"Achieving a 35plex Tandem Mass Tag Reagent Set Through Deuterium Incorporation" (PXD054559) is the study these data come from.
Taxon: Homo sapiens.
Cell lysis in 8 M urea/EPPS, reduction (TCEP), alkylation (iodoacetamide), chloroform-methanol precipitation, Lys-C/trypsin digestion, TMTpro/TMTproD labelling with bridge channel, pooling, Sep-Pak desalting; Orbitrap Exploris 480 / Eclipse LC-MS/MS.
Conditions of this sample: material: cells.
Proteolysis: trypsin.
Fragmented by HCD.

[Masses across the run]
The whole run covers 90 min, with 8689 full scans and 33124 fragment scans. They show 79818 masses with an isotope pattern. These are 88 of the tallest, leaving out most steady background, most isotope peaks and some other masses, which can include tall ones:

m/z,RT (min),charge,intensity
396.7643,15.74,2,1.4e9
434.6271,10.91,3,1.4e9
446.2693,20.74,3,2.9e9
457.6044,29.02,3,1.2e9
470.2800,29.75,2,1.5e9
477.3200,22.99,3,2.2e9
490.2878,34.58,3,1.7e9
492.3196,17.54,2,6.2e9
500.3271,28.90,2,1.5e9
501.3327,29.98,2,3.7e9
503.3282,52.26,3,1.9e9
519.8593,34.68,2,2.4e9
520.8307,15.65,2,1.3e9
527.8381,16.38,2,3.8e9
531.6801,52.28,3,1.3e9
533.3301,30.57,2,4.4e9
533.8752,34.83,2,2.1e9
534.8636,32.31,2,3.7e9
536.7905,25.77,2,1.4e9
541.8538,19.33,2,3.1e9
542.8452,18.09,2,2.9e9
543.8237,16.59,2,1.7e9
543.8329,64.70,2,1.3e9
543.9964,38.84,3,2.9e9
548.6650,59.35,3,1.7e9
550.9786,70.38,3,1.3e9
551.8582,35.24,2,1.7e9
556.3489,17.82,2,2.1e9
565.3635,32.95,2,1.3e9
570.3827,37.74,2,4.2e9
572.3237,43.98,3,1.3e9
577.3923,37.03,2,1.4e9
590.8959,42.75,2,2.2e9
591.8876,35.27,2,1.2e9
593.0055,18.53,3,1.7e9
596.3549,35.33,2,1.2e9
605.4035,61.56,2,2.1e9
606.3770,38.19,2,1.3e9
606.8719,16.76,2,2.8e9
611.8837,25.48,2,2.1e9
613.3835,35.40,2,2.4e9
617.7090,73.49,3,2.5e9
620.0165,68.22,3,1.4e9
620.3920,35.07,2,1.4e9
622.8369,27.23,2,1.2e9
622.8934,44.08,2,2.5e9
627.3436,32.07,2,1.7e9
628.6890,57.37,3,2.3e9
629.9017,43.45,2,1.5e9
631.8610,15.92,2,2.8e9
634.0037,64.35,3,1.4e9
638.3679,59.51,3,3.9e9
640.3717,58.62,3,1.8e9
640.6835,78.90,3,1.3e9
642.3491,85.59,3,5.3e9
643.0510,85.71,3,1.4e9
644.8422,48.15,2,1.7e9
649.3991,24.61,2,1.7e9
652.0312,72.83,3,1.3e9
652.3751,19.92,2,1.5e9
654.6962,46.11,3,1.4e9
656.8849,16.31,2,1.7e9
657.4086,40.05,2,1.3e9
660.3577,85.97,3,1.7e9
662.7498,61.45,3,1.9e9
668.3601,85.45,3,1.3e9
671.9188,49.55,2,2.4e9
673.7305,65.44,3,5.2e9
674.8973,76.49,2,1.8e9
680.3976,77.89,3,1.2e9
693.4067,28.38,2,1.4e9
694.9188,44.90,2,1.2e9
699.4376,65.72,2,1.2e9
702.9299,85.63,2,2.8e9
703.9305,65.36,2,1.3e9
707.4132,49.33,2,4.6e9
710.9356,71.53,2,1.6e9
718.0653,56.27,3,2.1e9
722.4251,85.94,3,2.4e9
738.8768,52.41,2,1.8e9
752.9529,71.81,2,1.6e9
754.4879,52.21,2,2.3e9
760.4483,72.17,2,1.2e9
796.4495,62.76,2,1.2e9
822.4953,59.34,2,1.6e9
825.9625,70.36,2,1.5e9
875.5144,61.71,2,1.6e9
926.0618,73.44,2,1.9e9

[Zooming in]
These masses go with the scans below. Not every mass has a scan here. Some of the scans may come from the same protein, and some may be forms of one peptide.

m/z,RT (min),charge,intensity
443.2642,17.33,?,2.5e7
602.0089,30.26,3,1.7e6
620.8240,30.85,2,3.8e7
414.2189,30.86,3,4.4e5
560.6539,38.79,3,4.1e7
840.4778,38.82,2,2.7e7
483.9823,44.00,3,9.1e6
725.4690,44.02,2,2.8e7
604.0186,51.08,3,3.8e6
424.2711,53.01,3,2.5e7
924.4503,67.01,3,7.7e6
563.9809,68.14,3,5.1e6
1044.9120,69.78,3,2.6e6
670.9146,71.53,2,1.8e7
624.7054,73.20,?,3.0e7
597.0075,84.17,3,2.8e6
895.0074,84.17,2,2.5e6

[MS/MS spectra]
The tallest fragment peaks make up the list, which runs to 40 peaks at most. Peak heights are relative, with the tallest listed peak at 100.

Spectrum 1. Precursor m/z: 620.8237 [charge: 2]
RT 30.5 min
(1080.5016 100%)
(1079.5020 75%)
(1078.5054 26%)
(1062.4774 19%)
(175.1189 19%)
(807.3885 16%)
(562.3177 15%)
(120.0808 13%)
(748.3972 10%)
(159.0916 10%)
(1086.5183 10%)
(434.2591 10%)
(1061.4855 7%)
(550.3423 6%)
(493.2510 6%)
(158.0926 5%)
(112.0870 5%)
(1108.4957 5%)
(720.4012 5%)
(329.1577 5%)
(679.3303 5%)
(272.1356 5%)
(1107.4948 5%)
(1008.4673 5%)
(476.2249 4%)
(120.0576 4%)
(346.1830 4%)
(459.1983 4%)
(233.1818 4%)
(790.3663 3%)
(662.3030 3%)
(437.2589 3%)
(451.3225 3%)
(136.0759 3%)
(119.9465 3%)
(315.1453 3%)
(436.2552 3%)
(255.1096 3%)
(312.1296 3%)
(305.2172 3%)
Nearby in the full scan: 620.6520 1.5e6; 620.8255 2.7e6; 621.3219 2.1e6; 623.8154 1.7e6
Ranked matches:
  (+304.21)-EQWFGNR (confidence 0.99)
Assigned peaks: 112.09 -> R-NH3 immonium, 120.08 -> F immonium, 158.09 -> y_1-NH3+, 159.09 -> W immonium, 175.12 -> y_1+, 272.14 -> y_2-NH3+, 329.16 -> y_3-NH3+, 346.18 -> y_3+, 434.26 -> b_1+, 476.22 -> y_4-NH3+, 493.25 -> y_4+, 562.32 -> b_2+, 662.30 -> y_5-NH3+, 679.33 -> y_5+, 720.40 -> a_3+, 748.40 -> b_3+, 790.37 -> y_6-NH3+, 807.39 -> y_6+

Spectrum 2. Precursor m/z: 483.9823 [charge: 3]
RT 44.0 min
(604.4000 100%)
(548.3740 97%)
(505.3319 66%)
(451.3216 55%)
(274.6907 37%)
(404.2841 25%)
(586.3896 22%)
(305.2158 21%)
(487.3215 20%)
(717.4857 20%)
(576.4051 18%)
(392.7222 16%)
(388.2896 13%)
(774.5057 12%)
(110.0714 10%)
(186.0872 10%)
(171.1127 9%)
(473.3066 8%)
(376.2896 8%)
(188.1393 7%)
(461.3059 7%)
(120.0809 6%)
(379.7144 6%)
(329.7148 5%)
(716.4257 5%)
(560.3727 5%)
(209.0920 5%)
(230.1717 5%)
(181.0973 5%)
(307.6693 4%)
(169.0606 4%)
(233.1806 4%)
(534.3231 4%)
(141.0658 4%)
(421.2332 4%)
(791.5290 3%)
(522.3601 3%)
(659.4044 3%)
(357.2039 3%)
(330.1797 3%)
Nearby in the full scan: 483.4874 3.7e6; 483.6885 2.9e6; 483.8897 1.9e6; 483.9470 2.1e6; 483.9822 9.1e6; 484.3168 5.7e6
Ranked matches:
  (+304.21)-VTVLGQPK(+304.21) (confidence 0.99)
Assigned peaks: 171.11 -> LG internal, 186.09 -> GQ internal, 274.69 -> y_2++, 305.22 -> cleaved tag, 376.29 -> a_1+, 404.28 -> b_1+, 451.32 -> y_1+, 473.31 -> y_6++, 487.32 -> b_2-H2O+, 505.33 -> b_2+, 548.37 -> y_2+, 576.41 -> a_3+, 586.39 -> b_3-H2O+, 604.40 -> b_3+, 659.40 -> y_3-NH3+, 716.43 -> y_4-NH3+, 717.49 -> b_4+, 774.51 -> b_5+

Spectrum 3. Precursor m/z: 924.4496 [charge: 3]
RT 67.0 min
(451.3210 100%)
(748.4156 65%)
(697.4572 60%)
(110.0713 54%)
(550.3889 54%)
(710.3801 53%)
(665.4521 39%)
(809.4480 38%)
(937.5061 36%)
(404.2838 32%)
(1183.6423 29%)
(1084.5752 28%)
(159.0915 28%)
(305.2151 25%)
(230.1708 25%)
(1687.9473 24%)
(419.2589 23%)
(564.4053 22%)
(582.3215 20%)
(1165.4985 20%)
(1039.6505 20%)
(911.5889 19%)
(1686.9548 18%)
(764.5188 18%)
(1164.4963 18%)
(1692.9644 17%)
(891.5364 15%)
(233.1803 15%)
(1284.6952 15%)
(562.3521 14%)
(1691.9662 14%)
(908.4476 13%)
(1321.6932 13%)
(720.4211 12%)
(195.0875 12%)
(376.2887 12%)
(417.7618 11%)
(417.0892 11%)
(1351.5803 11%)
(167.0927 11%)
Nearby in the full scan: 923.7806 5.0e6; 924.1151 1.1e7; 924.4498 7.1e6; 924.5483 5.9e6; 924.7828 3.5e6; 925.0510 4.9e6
Ranked matches:
  (+304.21)-VGTGEPCCDWVGDEGAGHFVK(+304.21) (confidence 0.90)
Assigned peaks: 110.07 -> H immonium, 159.09 -> W immonium, 167.09 -> GH-CO internal, 195.09 -> GH internal, 305.22 -> cleaved tag, 376.29 -> a_1+, 404.28 -> b_1+, 417.76 -> y_4++, 451.32 -> y_1+, 550.39 -> y_2+, 562.35 -> b_3+, 697.46 -> y_3+, 710.38 -> y_11++, 720.42 -> a_5+, 748.42 -> b_5+, 891.54 -> y_5+

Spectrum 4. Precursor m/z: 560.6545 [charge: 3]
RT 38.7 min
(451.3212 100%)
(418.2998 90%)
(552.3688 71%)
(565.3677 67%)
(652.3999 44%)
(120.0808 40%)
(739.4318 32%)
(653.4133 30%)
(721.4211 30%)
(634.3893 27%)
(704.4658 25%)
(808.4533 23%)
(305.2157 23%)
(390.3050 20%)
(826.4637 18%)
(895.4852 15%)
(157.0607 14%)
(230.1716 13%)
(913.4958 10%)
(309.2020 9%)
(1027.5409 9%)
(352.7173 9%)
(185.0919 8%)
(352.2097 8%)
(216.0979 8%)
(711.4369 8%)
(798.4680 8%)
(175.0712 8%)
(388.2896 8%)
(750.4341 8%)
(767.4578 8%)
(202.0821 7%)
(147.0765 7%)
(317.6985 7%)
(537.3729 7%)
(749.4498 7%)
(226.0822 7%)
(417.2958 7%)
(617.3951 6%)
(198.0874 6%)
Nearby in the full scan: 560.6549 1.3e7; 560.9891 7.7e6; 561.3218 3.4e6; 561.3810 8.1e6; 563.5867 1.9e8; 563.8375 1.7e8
Ranked matches:
  (+304.21)-LFSSSSNTTK(+304.21) (confidence 0.99)
Assigned peaks: 120.08 -> F immonium, 147.08 -> SS-CO internal, 157.06 -> SS-H2O internal, 175.07 -> SS internal, 198.09 -> NT-H2O internal, 202.08 -> SN internal, 216.10 -> NT internal, 305.22 -> cleaved tag, 390.31 -> a_1+, 418.30 -> b_1+, 451.32 -> y_1+, 537.37 -> a_2+, 552.37 -> y_2+, 565.37 -> b_2+, 634.39 -> b_3-H2O+, 652.40 -> b_3+, 653.41 -> y_3+, 711.44 -> a_4+, 721.42 -> b_4-H2O+, 739.43 -> b_4+, 749.45 -> y_4-H2O+, 750.43 -> y_4-NH3+, 767.46 -> y_4+, 798.47 -> a_5+, 808.45 -> b_5-H2O+, 826.46 -> b_5+, 895.49 -> b_6-H2O+, 913.50 -> b_6+, 1027.54 -> b_7+

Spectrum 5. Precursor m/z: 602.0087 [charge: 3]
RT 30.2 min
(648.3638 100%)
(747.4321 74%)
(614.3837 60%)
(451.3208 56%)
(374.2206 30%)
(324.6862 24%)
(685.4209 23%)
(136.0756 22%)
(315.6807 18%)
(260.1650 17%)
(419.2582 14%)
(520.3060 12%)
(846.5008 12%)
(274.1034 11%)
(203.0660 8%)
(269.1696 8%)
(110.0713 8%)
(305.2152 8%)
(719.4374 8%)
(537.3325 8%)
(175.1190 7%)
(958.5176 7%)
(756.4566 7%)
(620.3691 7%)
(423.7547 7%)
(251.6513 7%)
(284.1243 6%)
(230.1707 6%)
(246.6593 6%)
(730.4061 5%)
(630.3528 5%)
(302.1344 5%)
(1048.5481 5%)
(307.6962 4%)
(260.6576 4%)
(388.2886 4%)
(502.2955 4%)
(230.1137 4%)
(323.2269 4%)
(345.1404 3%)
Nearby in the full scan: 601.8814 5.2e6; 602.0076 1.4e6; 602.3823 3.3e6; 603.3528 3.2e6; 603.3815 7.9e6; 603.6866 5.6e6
Ranked matches:
  (+304.21)-NTQVVSDAAYK(+304.21) (confidence 0.99)
Assigned peaks: 136.08 -> Y immonium, 203.07 -> SD internal, 230.11 -> TQ internal, 274.10 -> SDA internal, 284.12 -> VSD-H2O internal, 302.13 -> VSD internal, 305.22 -> cleaved tag, 307.70 -> y_2++, 345.14 -> SDAA internal, 419.26 -> b_1+, 451.32 -> y_1+, 502.30 -> b_2-H2O+, 520.31 -> b_2+, 614.38 -> y_2+, 620.37 -> a_3+, 630.35 -> b_3-H2O+, 648.36 -> b_3+, 685.42 -> y_3+, 719.44 -> a_4+, 730.41 -> b_4-NH3+, 747.43 -> b_4+, 756.46 -> y_4+, 846.50 -> b_5+, 958.52 -> y_6+

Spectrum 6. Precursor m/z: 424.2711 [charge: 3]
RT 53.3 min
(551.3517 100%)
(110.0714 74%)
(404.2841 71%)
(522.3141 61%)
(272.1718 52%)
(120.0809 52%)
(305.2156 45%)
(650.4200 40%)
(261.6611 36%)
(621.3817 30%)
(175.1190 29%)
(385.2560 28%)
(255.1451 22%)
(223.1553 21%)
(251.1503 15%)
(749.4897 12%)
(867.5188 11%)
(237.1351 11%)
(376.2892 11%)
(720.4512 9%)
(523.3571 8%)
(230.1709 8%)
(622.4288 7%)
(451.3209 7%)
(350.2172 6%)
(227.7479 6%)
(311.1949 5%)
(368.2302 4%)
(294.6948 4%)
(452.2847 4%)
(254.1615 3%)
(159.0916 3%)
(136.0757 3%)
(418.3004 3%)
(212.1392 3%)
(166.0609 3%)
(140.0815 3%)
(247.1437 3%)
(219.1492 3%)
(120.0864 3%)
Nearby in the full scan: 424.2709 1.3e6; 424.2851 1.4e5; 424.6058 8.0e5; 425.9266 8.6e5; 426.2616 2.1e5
Ranked matches:
  (+304.21)-VFVVHIPR (confidence 0.99)
Assigned peaks: 110.07 -> H immonium, 120.08 -> F immonium, 175.12 -> y_1+, 219.15 -> FV-CO internal, 223.16 -> HI-CO internal, 237.14 -> VH internal, 247.14 -> FV internal, 251.15 -> HI internal, 254.16 -> y_2-H2O+, 255.15 -> y_2-NH3+, 261.66 -> y_4++, 272.17 -> y_2+, 305.22 -> cleaved tag, 311.19 -> y_5++, 350.22 -> VHI internal, 368.23 -> y_3-NH3+, 376.29 -> a_1+, 385.26 -> y_3+, 404.28 -> b_1+, 522.31 -> y_4+, 523.36 -> a_2+, 551.35 -> b_2+, 621.38 -> y_5+, 622.43 -> a_3+, 650.42 -> b_3+, 720.45 -> y_6+, 749.49 -> b_4+, 867.52 -> y_7+

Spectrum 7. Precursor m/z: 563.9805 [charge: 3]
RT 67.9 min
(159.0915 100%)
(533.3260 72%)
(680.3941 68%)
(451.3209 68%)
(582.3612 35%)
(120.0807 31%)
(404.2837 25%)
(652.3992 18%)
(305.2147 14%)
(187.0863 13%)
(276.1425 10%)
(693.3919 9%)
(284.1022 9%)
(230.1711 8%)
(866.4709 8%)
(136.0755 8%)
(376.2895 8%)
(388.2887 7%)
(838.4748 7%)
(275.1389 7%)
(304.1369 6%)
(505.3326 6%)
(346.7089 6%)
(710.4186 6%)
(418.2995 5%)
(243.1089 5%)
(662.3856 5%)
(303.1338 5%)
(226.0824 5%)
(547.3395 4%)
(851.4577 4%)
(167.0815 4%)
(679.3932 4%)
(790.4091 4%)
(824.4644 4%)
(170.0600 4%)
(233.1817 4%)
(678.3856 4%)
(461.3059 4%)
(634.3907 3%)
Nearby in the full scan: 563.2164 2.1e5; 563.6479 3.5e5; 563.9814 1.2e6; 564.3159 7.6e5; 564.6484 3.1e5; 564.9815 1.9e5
Ranked matches:
  (+304.21)-VEFWNQMK(+304.21) (confidence 0.99)
Assigned peaks: 120.08 -> F immonium, 159.09 -> W immonium, 243.11 -> NQ internal, 305.21 -> cleaved tag, 376.29 -> a_1+, 404.28 -> b_1+, 451.32 -> y_1+, 505.33 -> a_2+, 533.33 -> b_2+, 582.36 -> y_2+, 652.40 -> a_3+, 662.39 -> b_3-H2O+, 680.39 -> b_3+, 693.39 -> y_3-NH3+, 710.42 -> y_3+, 824.46 -> y_4+, 838.47 -> a_4+, 866.47 -> b_4+

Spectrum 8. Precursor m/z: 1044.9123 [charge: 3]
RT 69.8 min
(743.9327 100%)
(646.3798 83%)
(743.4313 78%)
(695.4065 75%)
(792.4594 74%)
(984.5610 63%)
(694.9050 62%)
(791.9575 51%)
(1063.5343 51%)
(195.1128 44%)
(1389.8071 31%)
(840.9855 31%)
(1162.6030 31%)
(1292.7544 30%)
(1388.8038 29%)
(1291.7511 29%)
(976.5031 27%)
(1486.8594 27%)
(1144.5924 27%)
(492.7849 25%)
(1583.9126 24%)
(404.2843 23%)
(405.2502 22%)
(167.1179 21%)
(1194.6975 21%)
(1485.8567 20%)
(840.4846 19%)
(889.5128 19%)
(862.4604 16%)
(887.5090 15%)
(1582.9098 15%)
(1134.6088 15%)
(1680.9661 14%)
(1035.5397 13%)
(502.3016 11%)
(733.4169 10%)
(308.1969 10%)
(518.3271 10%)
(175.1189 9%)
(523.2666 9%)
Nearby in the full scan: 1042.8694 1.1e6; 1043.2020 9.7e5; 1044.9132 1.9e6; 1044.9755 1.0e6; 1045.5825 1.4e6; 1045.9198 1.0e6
Ranked matches:
  (+304.21)-VNQSENSVPPPPPPPPPLPPPPPNPIR (confidence 0.99)
Assigned peaks: 167.12 -> PP-CO internal, 175.12 -> y_1+, 195.11 -> PP internal, 308.20 -> PPL internal, 404.28 -> b_1+, 405.25 -> PPPL internal, 492.78 -> y_9++, 502.30 -> PPPPL internal, 518.33 -> b_2+, 646.38 -> b_3+, 694.91 -> y_13++, 695.41 -> y_13++ 13C, 733.42 -> b_4+, 743.43 -> y_14++, 743.93 -> y_14++ 13C, 791.96 -> y_15++, 792.46 -> y_15++ 13C, 840.48 -> y_16++, 840.99 -> y_16++ 13C, 862.46 -> b_5+, 887.51 -> y_8+, 976.50 -> b_6+, 984.56 -> y_9+, 1035.54 -> a_7+, 1063.53 -> b_7+, 1134.61 -> a_8+, 1144.59 -> b_8-H2O+, 1162.60 -> b_8+, 1194.70 -> y_11+, 1291.75 -> y_12+, 1292.75 -> y_12+ 13C, 1388.80 -> y_13+, 1389.81 -> y_13+ 13C, 1485.86 -> y_14+, 1486.86 -> y_14+ 13C, 1582.91 -> y_15+, 1583.91 -> y_15+ 13C

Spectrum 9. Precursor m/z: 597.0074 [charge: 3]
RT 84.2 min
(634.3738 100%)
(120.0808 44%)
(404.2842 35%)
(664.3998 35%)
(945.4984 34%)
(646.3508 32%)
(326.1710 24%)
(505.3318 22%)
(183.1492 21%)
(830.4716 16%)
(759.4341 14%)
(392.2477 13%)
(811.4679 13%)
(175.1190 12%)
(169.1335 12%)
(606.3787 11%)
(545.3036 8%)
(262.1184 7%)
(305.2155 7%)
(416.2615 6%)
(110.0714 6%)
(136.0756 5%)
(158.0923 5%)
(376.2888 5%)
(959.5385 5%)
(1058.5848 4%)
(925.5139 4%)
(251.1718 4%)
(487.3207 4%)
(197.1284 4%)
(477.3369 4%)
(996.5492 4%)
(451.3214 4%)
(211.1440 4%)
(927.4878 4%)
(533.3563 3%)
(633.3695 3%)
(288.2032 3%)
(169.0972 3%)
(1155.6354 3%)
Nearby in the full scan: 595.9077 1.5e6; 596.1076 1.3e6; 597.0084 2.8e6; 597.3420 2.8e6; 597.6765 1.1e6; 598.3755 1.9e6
Ranked matches:
  (+304.21)-SLEPIDALTEQLR (confidence 0.99)
Assigned peaks: 158.09 -> y_1-NH3+, 175.12 -> y_1+, 183.15 -> PI-CO internal, 211.14 -> PI internal, 288.20 -> y_2+, 305.22 -> cleaved tag, 326.17 -> PID internal, 392.25 -> b_1+, 416.26 -> y_3+, 477.34 -> a_2+, 487.32 -> b_2-H2O+, 505.33 -> b_2+, 545.30 -> y_4+, 606.38 -> a_3+, 634.37 -> b_3+, 646.35 -> y_5+, 759.43 -> y_6+, 830.47 -> y_7+, 927.49 -> y_8-H2O+, 945.50 -> y_8+, 959.54 -> b_6+, 1058.58 -> y_9+, 1155.64 -> y_10+

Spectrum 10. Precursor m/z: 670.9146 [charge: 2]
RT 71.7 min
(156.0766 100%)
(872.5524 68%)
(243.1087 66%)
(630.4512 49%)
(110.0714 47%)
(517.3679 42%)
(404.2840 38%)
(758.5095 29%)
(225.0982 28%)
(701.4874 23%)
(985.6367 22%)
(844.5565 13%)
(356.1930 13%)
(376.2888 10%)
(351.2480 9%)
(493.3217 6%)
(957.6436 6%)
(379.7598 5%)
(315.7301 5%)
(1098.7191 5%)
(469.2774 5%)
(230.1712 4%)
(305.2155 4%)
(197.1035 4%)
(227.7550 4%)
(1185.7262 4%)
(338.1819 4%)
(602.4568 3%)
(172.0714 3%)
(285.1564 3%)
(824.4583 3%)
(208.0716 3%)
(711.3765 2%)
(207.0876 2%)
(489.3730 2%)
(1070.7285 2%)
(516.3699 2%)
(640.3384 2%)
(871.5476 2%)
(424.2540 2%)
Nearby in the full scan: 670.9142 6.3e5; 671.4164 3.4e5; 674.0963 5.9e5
Ranked matches:
  (+304.21)-VILAGNLLSH (confidence 0.99)
Assigned peaks: 110.07 -> H immonium, 156.08 -> y_1+, 172.07 -> GN internal, 225.10 -> y_2-H2O+, 243.11 -> y_2+, 285.16 -> GNL internal, 305.22 -> cleaved tag, 338.18 -> y_3-H2O+, 356.19 -> y_3+, 376.29 -> a_1+, 404.28 -> b_1+, 469.28 -> y_4+, 489.37 -> a_2+, 517.37 -> b_2+, 602.46 -> a_3+, 630.45 -> b_3+, 640.34 -> y_6+, 701.49 -> b_4+, 711.38 -> y_7+, 758.51 -> b_5+, 824.46 -> y_8+, 844.56 -> a_6+, 872.55 -> b_6+, 957.64 -> a_7+, 985.64 -> b_7+, 1070.73 -> a_8+, 1098.72 -> b_8+

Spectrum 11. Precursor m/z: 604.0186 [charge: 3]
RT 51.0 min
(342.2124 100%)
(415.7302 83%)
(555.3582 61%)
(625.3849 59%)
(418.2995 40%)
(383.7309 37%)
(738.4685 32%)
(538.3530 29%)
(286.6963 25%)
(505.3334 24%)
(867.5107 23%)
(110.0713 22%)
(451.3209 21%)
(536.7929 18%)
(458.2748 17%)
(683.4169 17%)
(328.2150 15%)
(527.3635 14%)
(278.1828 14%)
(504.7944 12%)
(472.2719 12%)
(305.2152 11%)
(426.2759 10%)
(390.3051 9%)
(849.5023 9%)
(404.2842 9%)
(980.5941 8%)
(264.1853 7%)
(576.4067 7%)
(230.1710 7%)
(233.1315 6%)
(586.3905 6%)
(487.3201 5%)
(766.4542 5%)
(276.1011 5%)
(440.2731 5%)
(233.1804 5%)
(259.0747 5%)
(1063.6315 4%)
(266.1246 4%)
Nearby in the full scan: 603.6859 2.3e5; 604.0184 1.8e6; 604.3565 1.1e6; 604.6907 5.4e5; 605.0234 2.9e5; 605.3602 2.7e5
Ranked matches:
  (+304.21)-LHQM(+15.99)IELSSK(+304.21) (confidence 0.99)
Assigned peaks: 110.07 -> H immonium, 266.12 -> HQ internal, 276.10 -> QM(+15.99) internal, 278.18 -> b_2++, 305.22 -> cleaved tag, 342.21 -> b_3++, 390.31 -> a_1+, 415.73 -> b_4++, 418.30 -> b_1+, 451.32 -> y_1+, 472.27 -> b_5++, 527.36 -> a_2+, 536.79 -> b_6++, 538.35 -> y_2+, 555.36 -> b_2+, 625.38 -> y_3+, 683.42 -> b_3+, 738.47 -> y_4+, 766.45 -> b_4-CH4SO+, 849.50 -> y_5-H2O+, 867.51 -> y_5+, 980.59 -> y_6+, 1063.63 -> y_7-CH4SO+

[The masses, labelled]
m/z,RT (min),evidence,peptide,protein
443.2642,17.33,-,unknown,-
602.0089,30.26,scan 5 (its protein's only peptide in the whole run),(+304.21)-NTQVVSDAAYK(+304.21),NEBL (rests on one peptide)
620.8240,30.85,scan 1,(+304.21)-EQWFGNR,CD44
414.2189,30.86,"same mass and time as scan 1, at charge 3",(+304.21)-EQWFGNR,CD44
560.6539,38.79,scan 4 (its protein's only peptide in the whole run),(+304.21)-LFSSSSNTTK(+304.21),SPAG9 (rests on one peptide)
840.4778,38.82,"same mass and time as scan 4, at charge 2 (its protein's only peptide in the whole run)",(+304.21)-LFSSSSNTTK(+304.21),SPAG9 (rests on one peptide)
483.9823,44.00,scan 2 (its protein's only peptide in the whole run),(+304.21)-VTVLGQPK(+304.21),Immunoglobulin lambda-1 light chain (P0DOX8) (or a close relative) (rests on one peptide)
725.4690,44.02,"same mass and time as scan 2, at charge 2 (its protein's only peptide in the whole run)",(+304.21)-VTVLGQPK(+304.21),Immunoglobulin lambda-1 light chain (P0DOX8) (or a close relative) (rests on one peptide)
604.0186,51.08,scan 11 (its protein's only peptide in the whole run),(+304.21)-LHQM(+15.99)IELSSK(+304.21),HSPA12A (rests on one peptide)
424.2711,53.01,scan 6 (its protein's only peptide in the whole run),(+304.21)-VFVVHIPR,CDKN2A (rests on one peptide)
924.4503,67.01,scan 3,(+304.21)-VGTGEPCCDWVGDEGAGHFVK(+304.21),PGD
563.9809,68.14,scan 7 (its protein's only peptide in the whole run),(+304.21)-VEFWNQMK(+304.21),TMEM101 (rests on one peptide)
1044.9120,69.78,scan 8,(+304.21)-VNQSENSVPPPPPPPPPLPPPPPNPIR,SHTN1
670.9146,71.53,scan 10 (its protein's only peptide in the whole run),(+304.21)-VILAGNLLSH,POLD2 (rests on one peptide)
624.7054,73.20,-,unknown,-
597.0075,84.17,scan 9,(+304.21)-SLEPIDALTEQLR,PLCH1
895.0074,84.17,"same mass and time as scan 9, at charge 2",(+304.21)-SLEPIDALTEQLR,PLCH1